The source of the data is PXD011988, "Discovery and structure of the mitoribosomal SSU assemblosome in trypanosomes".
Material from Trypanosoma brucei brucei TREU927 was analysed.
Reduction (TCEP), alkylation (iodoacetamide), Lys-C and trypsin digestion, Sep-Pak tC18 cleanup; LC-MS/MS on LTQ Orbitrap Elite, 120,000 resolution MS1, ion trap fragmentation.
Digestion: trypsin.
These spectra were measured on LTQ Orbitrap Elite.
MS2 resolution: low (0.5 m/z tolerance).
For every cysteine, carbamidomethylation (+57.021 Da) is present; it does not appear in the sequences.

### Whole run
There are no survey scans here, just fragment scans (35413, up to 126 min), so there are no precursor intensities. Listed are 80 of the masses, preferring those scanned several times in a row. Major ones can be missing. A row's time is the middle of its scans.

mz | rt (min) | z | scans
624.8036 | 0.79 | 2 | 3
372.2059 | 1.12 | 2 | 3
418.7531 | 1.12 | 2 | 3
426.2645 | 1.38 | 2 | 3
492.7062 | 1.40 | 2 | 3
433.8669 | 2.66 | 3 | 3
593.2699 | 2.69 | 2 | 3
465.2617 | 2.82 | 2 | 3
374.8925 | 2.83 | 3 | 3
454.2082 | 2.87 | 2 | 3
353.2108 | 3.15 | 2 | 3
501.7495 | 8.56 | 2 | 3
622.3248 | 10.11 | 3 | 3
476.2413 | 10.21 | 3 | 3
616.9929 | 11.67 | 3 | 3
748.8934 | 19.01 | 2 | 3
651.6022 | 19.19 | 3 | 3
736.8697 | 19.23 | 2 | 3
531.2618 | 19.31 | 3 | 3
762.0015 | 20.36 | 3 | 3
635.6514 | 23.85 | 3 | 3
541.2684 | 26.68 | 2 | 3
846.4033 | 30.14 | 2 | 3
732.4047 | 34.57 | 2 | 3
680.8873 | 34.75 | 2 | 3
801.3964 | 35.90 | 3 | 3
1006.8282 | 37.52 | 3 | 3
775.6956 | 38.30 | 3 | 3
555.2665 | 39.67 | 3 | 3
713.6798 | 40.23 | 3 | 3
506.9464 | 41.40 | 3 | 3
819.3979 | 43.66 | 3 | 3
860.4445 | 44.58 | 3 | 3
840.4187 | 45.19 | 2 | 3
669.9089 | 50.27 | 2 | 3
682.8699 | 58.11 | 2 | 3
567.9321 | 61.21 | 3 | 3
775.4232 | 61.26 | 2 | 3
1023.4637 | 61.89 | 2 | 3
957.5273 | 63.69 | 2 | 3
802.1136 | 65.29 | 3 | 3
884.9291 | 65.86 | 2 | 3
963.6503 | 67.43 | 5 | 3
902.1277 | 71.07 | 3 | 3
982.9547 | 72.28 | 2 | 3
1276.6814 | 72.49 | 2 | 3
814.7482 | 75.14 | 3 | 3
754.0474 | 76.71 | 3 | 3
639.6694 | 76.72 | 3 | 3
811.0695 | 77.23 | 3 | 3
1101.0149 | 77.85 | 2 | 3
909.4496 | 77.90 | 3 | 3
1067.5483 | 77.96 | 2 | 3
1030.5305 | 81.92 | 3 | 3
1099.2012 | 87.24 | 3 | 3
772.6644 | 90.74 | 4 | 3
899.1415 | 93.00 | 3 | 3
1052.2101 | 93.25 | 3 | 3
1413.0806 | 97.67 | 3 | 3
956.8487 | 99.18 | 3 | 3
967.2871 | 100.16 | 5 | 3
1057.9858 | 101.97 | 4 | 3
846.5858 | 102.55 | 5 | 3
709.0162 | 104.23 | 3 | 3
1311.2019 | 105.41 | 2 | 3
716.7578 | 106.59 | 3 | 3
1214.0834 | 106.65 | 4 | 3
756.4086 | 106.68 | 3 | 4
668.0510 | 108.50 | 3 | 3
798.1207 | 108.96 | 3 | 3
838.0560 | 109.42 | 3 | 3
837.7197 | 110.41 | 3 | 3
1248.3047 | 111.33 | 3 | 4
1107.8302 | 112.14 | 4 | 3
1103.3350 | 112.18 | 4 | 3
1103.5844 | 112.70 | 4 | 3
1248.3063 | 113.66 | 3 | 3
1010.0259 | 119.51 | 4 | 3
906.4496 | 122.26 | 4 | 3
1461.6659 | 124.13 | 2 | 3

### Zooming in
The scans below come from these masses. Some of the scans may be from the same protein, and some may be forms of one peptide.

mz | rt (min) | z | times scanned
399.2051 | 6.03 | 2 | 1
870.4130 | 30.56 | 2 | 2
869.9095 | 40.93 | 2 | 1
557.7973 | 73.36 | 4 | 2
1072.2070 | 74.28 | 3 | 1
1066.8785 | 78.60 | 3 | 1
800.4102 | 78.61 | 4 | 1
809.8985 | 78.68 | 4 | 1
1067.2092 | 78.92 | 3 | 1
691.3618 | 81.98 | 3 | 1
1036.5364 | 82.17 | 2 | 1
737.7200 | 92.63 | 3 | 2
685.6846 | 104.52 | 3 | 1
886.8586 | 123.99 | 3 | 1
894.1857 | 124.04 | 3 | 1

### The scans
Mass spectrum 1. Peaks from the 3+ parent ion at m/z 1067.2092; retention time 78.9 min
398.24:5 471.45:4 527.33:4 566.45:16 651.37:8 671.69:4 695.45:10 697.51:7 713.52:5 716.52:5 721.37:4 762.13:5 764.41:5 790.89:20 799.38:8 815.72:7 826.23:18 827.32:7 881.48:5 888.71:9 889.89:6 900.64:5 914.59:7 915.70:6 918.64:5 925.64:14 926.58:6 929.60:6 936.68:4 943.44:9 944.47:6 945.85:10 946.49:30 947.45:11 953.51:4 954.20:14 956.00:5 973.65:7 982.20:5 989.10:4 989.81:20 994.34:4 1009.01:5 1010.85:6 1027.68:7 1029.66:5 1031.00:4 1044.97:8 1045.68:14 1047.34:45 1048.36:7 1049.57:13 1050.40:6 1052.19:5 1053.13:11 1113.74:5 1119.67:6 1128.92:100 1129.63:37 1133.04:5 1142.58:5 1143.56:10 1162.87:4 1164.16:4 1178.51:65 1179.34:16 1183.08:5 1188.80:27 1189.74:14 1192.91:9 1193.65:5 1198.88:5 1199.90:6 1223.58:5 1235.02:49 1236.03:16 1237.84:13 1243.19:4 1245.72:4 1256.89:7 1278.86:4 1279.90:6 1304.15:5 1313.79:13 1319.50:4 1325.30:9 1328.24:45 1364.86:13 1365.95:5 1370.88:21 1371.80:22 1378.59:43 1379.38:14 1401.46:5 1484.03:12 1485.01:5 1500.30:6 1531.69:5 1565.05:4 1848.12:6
Fragment matches: y4 at 471.45, y6 at 716.52, y8 at 914.59, y9 at 1027.68, y11 at 1237.84, y12(2+) at 697.51, y14(2+) at 790.89, y15(2+) at 826.23, y18(2+) at 989.81, y19(2+) at 1047.34, y20(2+) at 1128.92, y21(2+) at 1178.51, y22(2+) at 1235.02, y23(2+) at 1328.24, y24(2+) at 1378.59, y26(2+) at 1500.30, b8 at 943.44, b20(2+) at 1143.56, b21(2+) at 1192.91, b13-H2O at 1531.69, y17-H2O(2+) or y17-NH3(2+) at 945.85, b8 M+1 at 944.47
What it could be:
1) EAGWTWLVYDAQ[Deamidated]QAGERPLLVVNMPAQR (70%)
2) EAGWTWLVYDAQQ[Deamidated]AGERPLLVVNMPAQR (20%)

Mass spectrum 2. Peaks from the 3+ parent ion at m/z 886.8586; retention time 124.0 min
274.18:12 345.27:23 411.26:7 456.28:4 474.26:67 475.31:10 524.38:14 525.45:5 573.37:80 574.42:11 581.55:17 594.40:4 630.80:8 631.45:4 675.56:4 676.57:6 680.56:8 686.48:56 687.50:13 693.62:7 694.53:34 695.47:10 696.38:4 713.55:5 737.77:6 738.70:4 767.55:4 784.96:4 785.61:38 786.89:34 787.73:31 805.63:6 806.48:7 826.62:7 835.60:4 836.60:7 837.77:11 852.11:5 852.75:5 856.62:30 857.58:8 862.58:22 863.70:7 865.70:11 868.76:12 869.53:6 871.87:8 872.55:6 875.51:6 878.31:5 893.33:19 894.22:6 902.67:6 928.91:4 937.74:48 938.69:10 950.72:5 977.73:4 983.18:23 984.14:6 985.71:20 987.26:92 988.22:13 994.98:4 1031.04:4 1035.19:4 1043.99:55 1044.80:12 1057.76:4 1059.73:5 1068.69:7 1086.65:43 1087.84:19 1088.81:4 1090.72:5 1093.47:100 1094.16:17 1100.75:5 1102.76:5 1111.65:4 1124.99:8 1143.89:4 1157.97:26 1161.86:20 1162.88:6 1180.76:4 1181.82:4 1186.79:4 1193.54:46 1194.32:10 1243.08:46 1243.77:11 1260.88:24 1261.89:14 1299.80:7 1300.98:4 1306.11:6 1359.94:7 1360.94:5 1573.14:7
Fragment matches: y2 at 274.18, y3 at 345.27, y4 at 474.26, y5 at 573.37, y6 at 686.48, y7 at 785.61, y8 at 856.62, y9 at 985.71, y10 at 1086.65, y12 at 1299.80, y15(2+) at 784.96, y18(2+) at 983.18, b4 at 411.26, b5 at 524.38, b7 at 694.53, b9 at 977.73, b10 at 1090.72, b11 at 1161.86, b12 at 1260.88, b12(2+) at 630.80, b13 at 1359.94, b13(2+) at 680.56, b15 at 1573.14, b15(2+) at 786.89, b16(2+) at 837.77, b18(2+) at 937.74, b19(2+) at 987.26, b20(2+) at 1043.99, b21(2+) at 1093.47, b22(2+) at 1157.97, b23(2+) at 1193.54, b24(2+) at 1243.08, y7-H2O at 767.55, b7-H2O at 676.57, b8-H2O at 862.58, b17-H2O(2+) at 893.33, b6 or b11(2+) at 581.55, y4 M+1 at 475.31, b5 M+1 at 525.45, y5 M+1 at 574.42, y6 M+1 at 687.50, b7 M+1 at 695.47, y8 M+1 at 857.58, b8-H2O M+1 at 863.70, y10 M+1 at 1087.84, b11 M+1 at 1162.88, b12 M+1 at 1261.89, y12 M+1 at 1300.98, b13 M+1 at 1360.94
What it could be:
1) SPLLLGLWPLAVVNVTEAVLVEAVR (99%)

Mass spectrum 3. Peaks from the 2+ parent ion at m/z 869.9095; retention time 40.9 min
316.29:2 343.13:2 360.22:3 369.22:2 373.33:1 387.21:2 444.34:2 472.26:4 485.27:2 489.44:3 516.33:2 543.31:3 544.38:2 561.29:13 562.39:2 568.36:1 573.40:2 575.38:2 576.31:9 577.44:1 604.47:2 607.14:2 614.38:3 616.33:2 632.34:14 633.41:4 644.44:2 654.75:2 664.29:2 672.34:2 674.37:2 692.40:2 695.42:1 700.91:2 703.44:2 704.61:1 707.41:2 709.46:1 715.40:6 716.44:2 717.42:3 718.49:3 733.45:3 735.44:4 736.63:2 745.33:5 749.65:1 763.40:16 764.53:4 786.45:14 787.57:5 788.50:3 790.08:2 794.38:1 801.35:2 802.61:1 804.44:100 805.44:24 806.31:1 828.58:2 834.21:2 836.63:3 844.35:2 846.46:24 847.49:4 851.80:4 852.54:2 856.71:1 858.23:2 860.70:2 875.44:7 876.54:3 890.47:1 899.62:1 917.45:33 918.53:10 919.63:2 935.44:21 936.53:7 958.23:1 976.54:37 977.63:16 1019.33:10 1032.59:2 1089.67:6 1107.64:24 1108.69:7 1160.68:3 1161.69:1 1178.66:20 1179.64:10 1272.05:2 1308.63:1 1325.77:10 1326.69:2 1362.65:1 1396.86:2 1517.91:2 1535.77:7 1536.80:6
Fragment matches: y4 at 360.22, y5 at 489.44, y6 at 576.31, y8 at 804.44, y9 at 875.44, y10 at 976.54, y11 at 1107.64, y12 at 1178.66, y13 at 1325.77, b4 at 343.13, b6 at 561.29, b7 at 632.34, b8 at 763.40, b10 at 935.44, b16 at 1535.77, y5-NH3 at 472.26, y8-H2O at 786.45, y11-H2O at 1089.67, y12-H2O at 1160.68, b6-H2O at 543.31, b7-H2O at 614.38, b8-H2O at 745.33, b9-H2O at 846.46, b10-H2O at 917.45, a8 at 735.44, b6 M+1 at 562.39, y6 M+1 at 577.44, b7 M+1 at 633.41, b8 M+1 at 764.53, y8-H2O M+1 at 787.57, y8 M+1 at 805.44, b9-H2O M+1 at 847.49, y9 M+1 at 876.54, b10-H2O M+1 at 918.53, b10 M+1 at 936.53, y10 M+1 at 977.63, y11 M+1 at 1108.69, y12-H2O M+1 at 1161.69, y12 M+1 at 1179.64, y13 M+1 at 1326.69, b16 M+1 at 1536.80
What it could be:
1) AAAEAFAMTAPMSEGVGK (99%)

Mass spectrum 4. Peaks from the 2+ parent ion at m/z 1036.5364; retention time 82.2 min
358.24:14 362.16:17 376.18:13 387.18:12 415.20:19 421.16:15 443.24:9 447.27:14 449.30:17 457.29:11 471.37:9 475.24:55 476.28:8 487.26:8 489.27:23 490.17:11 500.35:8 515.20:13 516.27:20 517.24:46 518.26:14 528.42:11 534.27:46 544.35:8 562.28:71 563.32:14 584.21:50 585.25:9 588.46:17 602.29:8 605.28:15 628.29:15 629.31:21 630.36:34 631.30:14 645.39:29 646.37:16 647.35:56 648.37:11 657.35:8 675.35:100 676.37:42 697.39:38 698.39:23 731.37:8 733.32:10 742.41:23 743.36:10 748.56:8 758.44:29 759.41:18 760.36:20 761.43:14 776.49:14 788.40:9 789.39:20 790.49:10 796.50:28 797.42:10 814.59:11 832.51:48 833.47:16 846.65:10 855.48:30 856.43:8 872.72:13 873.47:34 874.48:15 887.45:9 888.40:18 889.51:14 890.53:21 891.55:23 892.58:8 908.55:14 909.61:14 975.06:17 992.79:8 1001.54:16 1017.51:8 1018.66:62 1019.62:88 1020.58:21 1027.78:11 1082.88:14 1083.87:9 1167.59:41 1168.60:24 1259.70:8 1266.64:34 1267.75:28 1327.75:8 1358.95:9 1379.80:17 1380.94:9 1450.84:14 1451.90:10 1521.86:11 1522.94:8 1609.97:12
Fragment matches: y3 at 376.18, y4 at 447.27, y5 at 584.21, y6 at 697.39, y7 at 796.50, y8 at 909.61, y10 at 1167.59, y11 at 1266.64, y12 at 1379.80, y13 at 1450.84, y14 at 1521.86, b5-NH3 at 534.27, b6-NH3 at 605.28, b7-H2O at 675.35, b8-H2O at 788.40, b8-NH3 at 789.39, b9-H2O at 887.45, b9-NH3 at 888.40, b12-NH3 at 1259.70, precursor-H2O(2+) at 1027.78, y5 M+1 at 585.25, b7-H2O M+1 at 676.37, b8-NH3 M+1 at 790.49, y7 M+1 at 797.42, y10 M+1 at 1168.60, y11 M+1 at 1267.75, y12 M+1 at 1380.94, y13 M+1 at 1451.90, y14 M+1 at 1522.94
What it could be:
1) QFGSMAALVEELVIHASNR (99%)

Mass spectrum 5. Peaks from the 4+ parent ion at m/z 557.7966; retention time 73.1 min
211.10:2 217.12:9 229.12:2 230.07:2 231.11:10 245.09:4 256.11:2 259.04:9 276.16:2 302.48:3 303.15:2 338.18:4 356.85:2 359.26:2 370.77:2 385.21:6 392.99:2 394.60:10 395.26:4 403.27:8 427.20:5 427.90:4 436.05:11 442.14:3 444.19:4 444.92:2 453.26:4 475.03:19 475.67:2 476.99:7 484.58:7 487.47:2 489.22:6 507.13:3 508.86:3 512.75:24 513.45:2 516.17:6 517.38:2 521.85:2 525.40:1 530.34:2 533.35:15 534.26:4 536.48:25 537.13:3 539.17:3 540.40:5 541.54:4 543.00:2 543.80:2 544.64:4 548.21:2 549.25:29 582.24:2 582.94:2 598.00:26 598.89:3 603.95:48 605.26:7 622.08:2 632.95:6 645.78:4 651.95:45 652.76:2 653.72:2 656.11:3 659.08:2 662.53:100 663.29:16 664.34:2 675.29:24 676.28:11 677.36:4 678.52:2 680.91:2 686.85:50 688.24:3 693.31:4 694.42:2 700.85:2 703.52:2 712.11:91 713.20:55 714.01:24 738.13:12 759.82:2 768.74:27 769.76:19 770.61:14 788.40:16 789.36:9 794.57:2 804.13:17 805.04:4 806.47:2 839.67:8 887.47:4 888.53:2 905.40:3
Fragment matches: y10(2+) at 598.00, y11(2+) at 662.53, y12(2+) at 712.11, y12(3+) at 475.03, y13(2+) at 768.74, y13(3+) at 512.75, y14(2+) at 804.13, y14(3+) at 536.48, y15(2+) at 839.67, y16(3+) at 603.95, y18(3+) at 651.95, b7 at 693.31, b8 at 806.47, b9 at 905.40, b2-NH3 at 259.04, b6-NH3 at 605.26, b7-H2O at 675.29, b8-H2O at 788.40, b9-H2O at 887.47, y9(2+) or b5-H2O at 533.35, b8-H2O M+1 at 789.36, b9-H2O M+1 at 888.53
What it could be:
1) QFGSMAALVEELVIHASNRR (99%)

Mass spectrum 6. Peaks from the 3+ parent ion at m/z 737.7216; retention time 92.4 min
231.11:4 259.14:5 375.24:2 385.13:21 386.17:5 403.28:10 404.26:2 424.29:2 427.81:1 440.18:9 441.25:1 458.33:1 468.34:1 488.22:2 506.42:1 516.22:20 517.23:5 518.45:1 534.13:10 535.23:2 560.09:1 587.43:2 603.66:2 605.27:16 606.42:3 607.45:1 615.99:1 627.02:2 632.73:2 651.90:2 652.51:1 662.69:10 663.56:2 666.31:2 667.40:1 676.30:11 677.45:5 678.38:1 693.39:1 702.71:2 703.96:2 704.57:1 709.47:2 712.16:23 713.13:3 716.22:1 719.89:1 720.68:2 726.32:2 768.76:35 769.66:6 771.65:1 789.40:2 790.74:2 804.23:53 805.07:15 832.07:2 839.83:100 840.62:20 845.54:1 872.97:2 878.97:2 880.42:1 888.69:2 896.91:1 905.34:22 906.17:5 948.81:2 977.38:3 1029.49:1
Against scan 5, the neutral mass is about 17.01 Da lighter. Shared peaks include that scan's y11(2+), y12(2+), y13(2+), y14(2+) and y15(2+). Moved by the same mass: that scan's b7 to 676.30, b8 to 789.40.
Fragment matches: y11(2+) at 662.69, y12(2+) at 712.16, y13(2+) at 768.76, y14(2+) at 804.23, y15(2+) at 839.83, y16(2+) at 905.34, b2 at 259.14, b4 at 403.28, b5 at 534.13, b6 at 605.27, b7 at 676.30, b8 at 789.40, b4-H2O at 385.13, b5-H2O at 516.22, a2 at 231.11, b4 M+1 at 404.26, b5 M+1 at 535.23, b6 M+1 at 606.42, b7 M+1 at 677.45
What it could be:
1) [Gln->pyro-Glu]-QFGSMAALVEELVIHASNRR (90%)

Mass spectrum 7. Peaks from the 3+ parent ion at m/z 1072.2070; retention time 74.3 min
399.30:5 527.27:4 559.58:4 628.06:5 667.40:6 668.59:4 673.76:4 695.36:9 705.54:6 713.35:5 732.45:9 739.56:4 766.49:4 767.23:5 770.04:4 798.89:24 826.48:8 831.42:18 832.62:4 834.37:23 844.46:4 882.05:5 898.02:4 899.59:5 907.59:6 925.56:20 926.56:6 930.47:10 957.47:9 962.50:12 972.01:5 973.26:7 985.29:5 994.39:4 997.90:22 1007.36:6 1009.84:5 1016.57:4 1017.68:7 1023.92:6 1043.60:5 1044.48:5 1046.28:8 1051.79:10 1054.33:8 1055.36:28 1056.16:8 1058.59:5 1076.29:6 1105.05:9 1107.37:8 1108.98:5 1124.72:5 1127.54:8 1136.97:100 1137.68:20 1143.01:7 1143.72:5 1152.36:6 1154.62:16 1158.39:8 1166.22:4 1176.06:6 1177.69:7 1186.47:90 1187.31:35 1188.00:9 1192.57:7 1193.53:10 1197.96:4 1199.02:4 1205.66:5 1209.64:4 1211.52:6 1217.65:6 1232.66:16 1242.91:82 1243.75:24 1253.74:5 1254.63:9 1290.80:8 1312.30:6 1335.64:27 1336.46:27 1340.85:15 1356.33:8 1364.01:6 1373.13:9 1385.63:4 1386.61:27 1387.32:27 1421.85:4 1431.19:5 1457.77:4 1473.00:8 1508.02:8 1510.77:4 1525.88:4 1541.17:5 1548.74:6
Fragment matches: y6 at 732.45, y7 at 831.42, y8 at 930.47, y9 at 1043.60, y11 at 1253.74, y14(2+) at 798.89, y15(2+) at 834.37, y16(2+) at 898.02, y17(2+) at 962.50, y18(2+) at 997.90, y19(2+) at 1055.36, y20(2+) at 1136.97, y21(2+) at 1186.47, y22(2+) at 1242.91, y23(2+) at 1335.64, y24(2+) at 1386.61, b7 at 844.46, b13 at 1548.74, b21(2+) at 1192.57, b24(2+) at 1373.13, y19-H2O(2+) at 1046.28, b6-H2O at 713.35, b7-H2O at 826.48, b8-H2O at 925.56, a10 at 1193.53, y7 M+1 at 832.62, b8-H2O M+1 at 926.56
What it could be:
1) EAGWTWLVYDAQQAGERPLLVVNM[Oxidation]PAQR (99%)

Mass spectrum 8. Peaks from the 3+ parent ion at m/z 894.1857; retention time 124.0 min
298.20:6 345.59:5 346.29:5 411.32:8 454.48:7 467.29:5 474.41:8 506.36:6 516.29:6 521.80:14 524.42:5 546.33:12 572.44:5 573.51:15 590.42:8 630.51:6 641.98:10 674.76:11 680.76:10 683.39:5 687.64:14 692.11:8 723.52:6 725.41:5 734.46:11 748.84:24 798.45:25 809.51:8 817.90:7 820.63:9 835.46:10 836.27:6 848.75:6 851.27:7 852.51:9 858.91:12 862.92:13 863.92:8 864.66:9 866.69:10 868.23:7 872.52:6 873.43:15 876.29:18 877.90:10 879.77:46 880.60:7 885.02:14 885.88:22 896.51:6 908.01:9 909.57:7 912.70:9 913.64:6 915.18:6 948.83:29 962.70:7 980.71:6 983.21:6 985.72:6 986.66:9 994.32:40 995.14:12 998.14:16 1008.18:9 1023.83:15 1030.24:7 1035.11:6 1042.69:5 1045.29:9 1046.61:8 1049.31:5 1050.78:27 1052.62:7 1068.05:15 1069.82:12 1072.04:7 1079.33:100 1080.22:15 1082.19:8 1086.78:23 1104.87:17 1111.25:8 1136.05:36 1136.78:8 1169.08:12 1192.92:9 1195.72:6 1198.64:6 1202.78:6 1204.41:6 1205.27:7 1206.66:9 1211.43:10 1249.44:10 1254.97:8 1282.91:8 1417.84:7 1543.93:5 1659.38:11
Fragment matches: none
What it could be: not identified

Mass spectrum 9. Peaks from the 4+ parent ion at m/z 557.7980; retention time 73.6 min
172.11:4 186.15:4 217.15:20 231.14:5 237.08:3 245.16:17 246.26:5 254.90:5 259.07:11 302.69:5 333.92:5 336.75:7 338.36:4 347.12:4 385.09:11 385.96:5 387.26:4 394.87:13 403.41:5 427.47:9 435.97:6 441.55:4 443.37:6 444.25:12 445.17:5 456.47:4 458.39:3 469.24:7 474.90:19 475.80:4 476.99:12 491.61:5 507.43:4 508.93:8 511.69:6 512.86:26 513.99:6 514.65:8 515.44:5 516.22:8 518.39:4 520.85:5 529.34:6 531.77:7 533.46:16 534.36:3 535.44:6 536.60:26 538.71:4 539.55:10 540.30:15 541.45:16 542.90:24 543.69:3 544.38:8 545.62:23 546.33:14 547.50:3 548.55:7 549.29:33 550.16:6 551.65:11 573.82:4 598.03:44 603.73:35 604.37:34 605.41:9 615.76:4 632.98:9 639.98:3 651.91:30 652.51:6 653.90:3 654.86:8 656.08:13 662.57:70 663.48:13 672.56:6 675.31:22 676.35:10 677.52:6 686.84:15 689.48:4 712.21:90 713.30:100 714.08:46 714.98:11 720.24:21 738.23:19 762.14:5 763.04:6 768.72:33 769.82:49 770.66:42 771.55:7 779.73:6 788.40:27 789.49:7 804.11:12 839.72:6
Same precursor as scan 5. Recurring here: that scan's y10(2+), y11(2+), y12(2+), y13(2+), y13(3+), y14(2+), y14(3+) and y18(3+).
Fragment matches: y8(2+) at 476.99, y10(2+) at 598.03, y11(2+) at 662.57, y12(2+) at 712.21, y13(2+) at 768.72, y13(3+) at 512.86, y14(2+) at 804.11, y14(3+) at 536.60, y17(3+) at 632.98, y18(3+) at 651.91, b2-NH3 at 259.07, b7-H2O at 675.31, b8-H2O at 788.40, b7-H2O M+1 at 676.35, b8-H2O M+1 at 789.49
What it could be:
1) QFGSMAALVEELVIHASNRR (99%)

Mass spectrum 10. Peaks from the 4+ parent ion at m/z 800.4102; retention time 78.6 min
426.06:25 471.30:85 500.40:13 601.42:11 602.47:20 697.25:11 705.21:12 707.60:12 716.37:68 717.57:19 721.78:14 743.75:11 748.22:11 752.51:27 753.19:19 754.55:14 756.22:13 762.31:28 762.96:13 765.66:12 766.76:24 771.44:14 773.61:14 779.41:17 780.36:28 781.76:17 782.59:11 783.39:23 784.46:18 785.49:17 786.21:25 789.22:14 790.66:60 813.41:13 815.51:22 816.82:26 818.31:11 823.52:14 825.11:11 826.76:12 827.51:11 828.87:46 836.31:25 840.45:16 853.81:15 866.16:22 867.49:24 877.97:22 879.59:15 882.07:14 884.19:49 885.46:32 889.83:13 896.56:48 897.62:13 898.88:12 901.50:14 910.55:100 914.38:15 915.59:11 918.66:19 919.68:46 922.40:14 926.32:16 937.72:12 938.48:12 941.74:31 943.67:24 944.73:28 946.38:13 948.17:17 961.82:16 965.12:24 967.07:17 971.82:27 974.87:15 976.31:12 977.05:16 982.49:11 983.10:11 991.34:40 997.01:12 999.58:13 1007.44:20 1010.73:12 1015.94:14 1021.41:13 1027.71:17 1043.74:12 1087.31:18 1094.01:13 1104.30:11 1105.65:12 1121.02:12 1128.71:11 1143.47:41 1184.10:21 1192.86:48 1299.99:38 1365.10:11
Against scan 7, this peptide measures about 15.99 Da lighter. Recurring here: scan 7's b21(2+). Moved by the same mass, divided by the ion's charge: that scan's y6 to 716.37, y7 to 815.51, y8 to 914.38, y9 to 1027.71, y14(2+) to 790.66.
Fragment matches: y4 at 471.30, y5 at 602.47, y6 at 716.37, y7 at 815.51, y8 at 914.38, y9 at 1027.71, y14(2+) at 790.66, y20(2+) at 1128.71, y23(3+) at 885.46, b20(2+) at 1143.47, b21(2+) at 1192.86, y8-H2O at 896.56, y6 M+1 at 717.57, y8-H2O M+1 at 897.62
What it could be:
1) EAGWTWLVYDAQQAGERPLLVVNMPAQR (99%)

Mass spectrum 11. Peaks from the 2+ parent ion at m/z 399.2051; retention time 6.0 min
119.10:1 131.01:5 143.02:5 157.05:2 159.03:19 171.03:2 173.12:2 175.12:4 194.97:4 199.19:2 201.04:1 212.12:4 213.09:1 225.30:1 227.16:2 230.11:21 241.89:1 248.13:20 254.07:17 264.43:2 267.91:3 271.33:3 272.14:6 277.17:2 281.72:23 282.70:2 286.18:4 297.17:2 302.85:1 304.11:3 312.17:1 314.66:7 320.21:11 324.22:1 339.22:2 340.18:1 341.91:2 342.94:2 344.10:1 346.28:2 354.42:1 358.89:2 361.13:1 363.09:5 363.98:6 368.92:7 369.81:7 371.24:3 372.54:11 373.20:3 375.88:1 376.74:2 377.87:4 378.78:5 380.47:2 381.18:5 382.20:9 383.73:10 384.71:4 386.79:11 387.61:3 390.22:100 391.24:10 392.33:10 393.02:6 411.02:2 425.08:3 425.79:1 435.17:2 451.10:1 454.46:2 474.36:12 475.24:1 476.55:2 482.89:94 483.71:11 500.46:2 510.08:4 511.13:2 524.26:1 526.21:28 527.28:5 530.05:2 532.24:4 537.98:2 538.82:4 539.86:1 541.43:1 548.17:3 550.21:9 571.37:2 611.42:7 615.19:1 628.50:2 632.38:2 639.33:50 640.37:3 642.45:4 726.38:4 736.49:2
Fragment matches: y2 at 248.13, y3 at 363.09, y4 at 526.21, y5 at 639.33, y5(2+) at 320.21, y6 at 726.38, b2 at 159.03, b3 at 272.14, b5 at 550.21, y2-H2O at 230.11, b3-H2O at 254.07, b5-H2O at 532.24, a2 at 131.01, precursor-H2O(2+) at 390.22, y4 M+1 at 527.28, y5 M+1 at 640.37
What it could be:
1) ASLYDTK (98%)

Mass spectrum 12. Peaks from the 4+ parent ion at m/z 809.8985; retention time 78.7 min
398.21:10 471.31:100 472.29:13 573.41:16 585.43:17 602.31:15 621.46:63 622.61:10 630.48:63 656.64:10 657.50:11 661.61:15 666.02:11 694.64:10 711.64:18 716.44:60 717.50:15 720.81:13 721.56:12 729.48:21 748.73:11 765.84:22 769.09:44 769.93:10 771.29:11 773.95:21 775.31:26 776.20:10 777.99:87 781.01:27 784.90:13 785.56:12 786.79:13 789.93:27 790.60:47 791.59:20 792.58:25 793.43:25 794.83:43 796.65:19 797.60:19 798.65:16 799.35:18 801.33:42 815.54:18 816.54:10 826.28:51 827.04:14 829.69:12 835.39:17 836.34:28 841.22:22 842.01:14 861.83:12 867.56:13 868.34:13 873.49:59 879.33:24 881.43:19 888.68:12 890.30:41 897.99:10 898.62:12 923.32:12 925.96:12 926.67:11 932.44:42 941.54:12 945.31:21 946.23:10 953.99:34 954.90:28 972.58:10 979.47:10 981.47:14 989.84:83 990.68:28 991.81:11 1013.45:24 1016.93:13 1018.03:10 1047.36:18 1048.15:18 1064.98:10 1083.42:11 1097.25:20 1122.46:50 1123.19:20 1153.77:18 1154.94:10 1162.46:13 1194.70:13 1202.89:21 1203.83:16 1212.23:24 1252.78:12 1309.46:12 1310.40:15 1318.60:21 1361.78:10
Compared with scan 10, this peptide measures about 37.95 Da heavier. The peaks in common include scan 10's y4, y5, y6, y7 and y14(2+).
Fragment matches: y4 at 471.31, y5 at 602.31, y6 at 716.44, y7 at 815.54, y14(2+) at 790.60, y15(2+) at 826.28, y16(2+) at 890.30, y17(2+) at 953.99, y18(2+) at 989.84, y19(2+) at 1047.36, b6 at 769.09, b8 at 981.47, b14(2+) at 829.69, b10(2+) or y17-H2O(3+) at 630.48, y4 M+1 at 472.29, y6 M+1 at 717.50, b6 M+1 at 769.93, y7 M+1 at 816.54
What it could be:
1) EAGWTWLVYDAQQAGERPLLVVNMPAQR and a potassium ion in place of a proton (+37.956 Da), position not fixed by the fragments (90%)

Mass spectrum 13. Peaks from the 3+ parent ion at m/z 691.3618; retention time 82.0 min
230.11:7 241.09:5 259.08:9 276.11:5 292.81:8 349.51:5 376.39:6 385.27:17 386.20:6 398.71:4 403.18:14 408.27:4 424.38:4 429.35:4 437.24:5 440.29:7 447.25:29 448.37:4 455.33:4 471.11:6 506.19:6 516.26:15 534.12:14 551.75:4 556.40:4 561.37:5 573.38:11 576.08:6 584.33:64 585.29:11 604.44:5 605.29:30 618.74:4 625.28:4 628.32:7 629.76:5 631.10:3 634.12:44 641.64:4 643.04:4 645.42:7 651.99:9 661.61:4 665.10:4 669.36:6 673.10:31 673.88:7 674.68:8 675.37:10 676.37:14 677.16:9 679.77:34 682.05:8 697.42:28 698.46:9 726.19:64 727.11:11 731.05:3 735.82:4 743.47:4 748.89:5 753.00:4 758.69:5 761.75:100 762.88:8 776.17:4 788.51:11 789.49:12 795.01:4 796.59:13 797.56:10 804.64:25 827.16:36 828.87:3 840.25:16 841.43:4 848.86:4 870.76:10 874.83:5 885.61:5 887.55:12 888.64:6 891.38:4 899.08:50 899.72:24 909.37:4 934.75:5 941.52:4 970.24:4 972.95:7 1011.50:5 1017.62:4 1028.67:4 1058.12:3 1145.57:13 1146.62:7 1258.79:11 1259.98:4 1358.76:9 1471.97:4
Same neutral mass as scan 4, at another charge and at about the same time. Shared peaks include scan 4's y3, y4, y5, y6 and y7.
Fragment matches: y3 at 376.39, y4 at 447.25, y5 at 584.33, y6 at 697.42, y7 at 796.59, y11(2+) at 634.12, y13(2+) at 726.19, y14(2+) at 761.75, y15(2+) at 827.16, y16(2+) at 870.76, y17(2+) at 899.08, b2 at 276.11, y4-H2O at 429.35, b2-NH3 at 259.08, b4-NH3 at 403.18, b5-NH3 at 534.12, b6-NH3 at 605.29, b7-H2O at 675.37, b7-NH3 at 676.37, b8-H2O at 788.51, b8-NH3 at 789.49, b9-H2O at 887.55, b11-H2O at 1145.57, b11-H2O(2+) at 573.38, b13-H2O(2+) at 679.77, b15-H2O(2+) at 804.64, b16-H2O(2+) at 840.25, y4 M+1 at 448.37, y5 M+1 at 585.29, y6 M+1 at 698.46, b9-H2O M+1 at 888.64, b11-H2O M+1 at 1146.62
What it could be:
1) QFGSMAALVEELVIHASNR (90%)

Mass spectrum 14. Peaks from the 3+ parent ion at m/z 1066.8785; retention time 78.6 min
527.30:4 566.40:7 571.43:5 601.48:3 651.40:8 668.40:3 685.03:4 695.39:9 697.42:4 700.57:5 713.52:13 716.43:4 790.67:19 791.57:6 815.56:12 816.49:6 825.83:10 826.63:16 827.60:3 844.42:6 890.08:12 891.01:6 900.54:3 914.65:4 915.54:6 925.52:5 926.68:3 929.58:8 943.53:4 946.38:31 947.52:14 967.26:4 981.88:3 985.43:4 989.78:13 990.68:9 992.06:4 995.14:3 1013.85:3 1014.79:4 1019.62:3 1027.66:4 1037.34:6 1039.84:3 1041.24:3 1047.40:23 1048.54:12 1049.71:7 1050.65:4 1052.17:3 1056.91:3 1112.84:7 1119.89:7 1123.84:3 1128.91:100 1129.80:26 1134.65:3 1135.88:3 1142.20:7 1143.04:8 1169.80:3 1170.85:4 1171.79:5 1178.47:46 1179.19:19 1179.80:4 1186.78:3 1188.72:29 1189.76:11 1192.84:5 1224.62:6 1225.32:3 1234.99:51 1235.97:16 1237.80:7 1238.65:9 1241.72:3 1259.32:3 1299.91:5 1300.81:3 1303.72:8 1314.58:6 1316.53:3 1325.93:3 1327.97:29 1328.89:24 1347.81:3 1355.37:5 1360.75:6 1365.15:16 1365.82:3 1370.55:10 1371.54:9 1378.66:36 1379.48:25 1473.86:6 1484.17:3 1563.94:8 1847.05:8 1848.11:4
The same neutral mass as scan 10, at another charge and at about the same time. Recurring here: that scan's b20(2+), b21(2+), y6, y7, y8, y9, y14(2+) and y20(2+).
Fragment matches: y6 at 716.43, y7 at 815.56, y8 at 914.65, y9 at 1027.66, y11 at 1237.80, y14(2+) at 790.67, y15(2+) at 825.83, y16(2+) at 890.08, y18(2+) at 989.78, y19(2+) at 1047.40, y20(2+) at 1128.91, y21(2+) at 1178.47, y22(2+) at 1234.99, y23(2+) at 1327.97, y24(2+) at 1378.66, b7 at 844.42, b8 at 943.53, b20(2+) at 1143.04, b21(2+) at 1192.84, b24(2+) at 1365.15, b8-H2O at 925.52, y7 M+1 at 816.49, b8-H2O M+1 at 926.68
What it could be:
1) EAGWTWLVYDAQQAGERPLLVVNMPAQR (99%)

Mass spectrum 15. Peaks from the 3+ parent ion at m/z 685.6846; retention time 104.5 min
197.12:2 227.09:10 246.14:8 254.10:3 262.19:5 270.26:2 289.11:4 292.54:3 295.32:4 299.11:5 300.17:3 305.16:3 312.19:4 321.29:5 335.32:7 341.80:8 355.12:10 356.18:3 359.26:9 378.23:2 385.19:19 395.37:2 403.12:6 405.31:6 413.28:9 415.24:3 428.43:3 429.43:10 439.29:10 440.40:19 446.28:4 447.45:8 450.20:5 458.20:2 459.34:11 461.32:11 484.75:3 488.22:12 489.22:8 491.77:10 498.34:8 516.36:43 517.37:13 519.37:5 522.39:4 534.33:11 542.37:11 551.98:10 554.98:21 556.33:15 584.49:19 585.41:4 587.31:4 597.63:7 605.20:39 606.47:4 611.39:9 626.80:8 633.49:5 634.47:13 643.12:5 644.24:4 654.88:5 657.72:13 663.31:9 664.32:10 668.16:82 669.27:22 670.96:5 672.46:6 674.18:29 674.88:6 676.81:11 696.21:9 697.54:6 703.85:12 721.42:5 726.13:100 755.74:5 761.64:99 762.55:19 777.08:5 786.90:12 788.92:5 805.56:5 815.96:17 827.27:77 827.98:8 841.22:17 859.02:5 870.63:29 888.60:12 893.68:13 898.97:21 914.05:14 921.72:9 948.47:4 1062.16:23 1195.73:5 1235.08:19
Against scan 13, the neutral mass is about 17.03 Da lighter. Recurring here: that scan's y6, y13(2+), y14(2+), y15(2+), y16(2+) and y17(2+).
Fragment matches: y2 at 289.11, y6 at 697.54, y13(2+) at 726.13, y14(2+) at 761.64, y15(2+) at 827.27, y15(3+) at 551.98, y16(2+) at 870.63, y17(2+) at 898.97, b4 at 403.12, b5 at 534.33, b6 at 605.20, b9 at 888.60, y3-NH3 at 359.26, b3-NH3 at 299.11, b4-H2O at 385.19, b6-H2O at 587.31, y10(2+) or y5 at 584.49
What it could be:
1) [Gln->pyro-Glu]-QFGSMAALVEELVIHASNR (99%)

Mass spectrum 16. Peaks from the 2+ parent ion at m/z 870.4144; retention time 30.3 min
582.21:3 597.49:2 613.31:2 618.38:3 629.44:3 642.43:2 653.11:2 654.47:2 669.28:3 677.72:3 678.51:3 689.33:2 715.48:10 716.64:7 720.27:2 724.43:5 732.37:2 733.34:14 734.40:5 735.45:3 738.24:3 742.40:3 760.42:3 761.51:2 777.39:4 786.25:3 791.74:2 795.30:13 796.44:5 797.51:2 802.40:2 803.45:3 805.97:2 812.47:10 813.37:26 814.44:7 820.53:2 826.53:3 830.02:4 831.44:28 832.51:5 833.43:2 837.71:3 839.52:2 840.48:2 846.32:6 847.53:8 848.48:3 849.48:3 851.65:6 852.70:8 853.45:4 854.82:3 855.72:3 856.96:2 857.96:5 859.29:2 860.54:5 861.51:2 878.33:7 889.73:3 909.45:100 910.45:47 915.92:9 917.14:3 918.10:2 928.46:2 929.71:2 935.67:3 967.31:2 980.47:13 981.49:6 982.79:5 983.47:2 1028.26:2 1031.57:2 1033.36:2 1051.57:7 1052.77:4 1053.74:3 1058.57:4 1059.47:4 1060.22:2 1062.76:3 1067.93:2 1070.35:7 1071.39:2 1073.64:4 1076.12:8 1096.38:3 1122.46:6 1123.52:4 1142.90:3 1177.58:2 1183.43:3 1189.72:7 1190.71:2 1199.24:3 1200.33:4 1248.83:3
Fragment matches: y5 at 715.48, y6 at 812.47, y7 at 909.45, y8 at 980.47, y9 at 1051.57, b8 at 689.33, b9 at 760.42, b10 at 831.44, b11 at 928.46, y6-NH3 at 795.30, b9-H2O at 742.40, b10-H2O at 813.37, y6-NH3 M+1 at 796.44, b10-H2O M+1 at 814.44, b10 M+1 at 832.51, y7 M+1 at 910.45, y8 M+1 at 981.49
What it could be:
1) AESSGSVAAAPPPPWCR (99%)

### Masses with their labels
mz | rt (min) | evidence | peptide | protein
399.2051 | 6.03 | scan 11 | ASLYDTK | Tb04.26G5.610
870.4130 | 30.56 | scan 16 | AESSGSVAAAPPPPWCR | Tb04.26G5.610
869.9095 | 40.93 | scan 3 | AAAEAFAMTAPMSEGVGK | Tb04.26G5.610
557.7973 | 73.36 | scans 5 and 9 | QFGSMAALVEELVIHASNRR | Tb04.26G5.610
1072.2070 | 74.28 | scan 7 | EAGWTWLVYDAQQAGERPLLVVNM[Oxidation]PAQR | Tb04.26G5.610
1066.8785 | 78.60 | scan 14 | EAGWTWLVYDAQQAGERPLLVVNMPAQR | Tb04.26G5.610
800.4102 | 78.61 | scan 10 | EAGWTWLVYDAQQAGERPLLVVNMPAQR | Tb04.26G5.610
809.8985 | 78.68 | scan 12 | EAGWTWLVYDAQQAGERPLLVVNMPAQR and a potassium ion in place of a proton (+37.956 Da), position not fixed by the fragments | Tb04.26G5.610
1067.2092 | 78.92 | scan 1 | EAGWTWLVYDAQ[Deamidated]QAGERPLLVVNMPAQR (uncertain) | Tb04.26G5.610
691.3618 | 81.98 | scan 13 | QFGSMAALVEELVIHASNR | Tb04.26G5.610
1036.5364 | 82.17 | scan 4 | QFGSMAALVEELVIHASNR | Tb04.26G5.610
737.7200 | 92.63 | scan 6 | [Gln->pyro-Glu]-QFGSMAALVEELVIHASNRR | Tb04.26G5.610
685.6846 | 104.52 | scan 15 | [Gln->pyro-Glu]-QFGSMAALVEELVIHASNR | Tb04.26G5.610
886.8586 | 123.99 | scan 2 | SPLLLGLWPLAVVNVTEAVLVEAVR | Tb04.26G5.610
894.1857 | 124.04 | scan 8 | unknown | -

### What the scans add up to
- Scans 1, 2, 3, 4, 5, 6, 7, 9, 10, 11, 12, 13, 14, 15 and 16: 7 peptides of Manganese/iron superoxide dismutase C-terminal domain-containing protein (Tb04.26G5.610, Q585I1). These scans cover residues 125-214 and 218-242 of its 439 residues.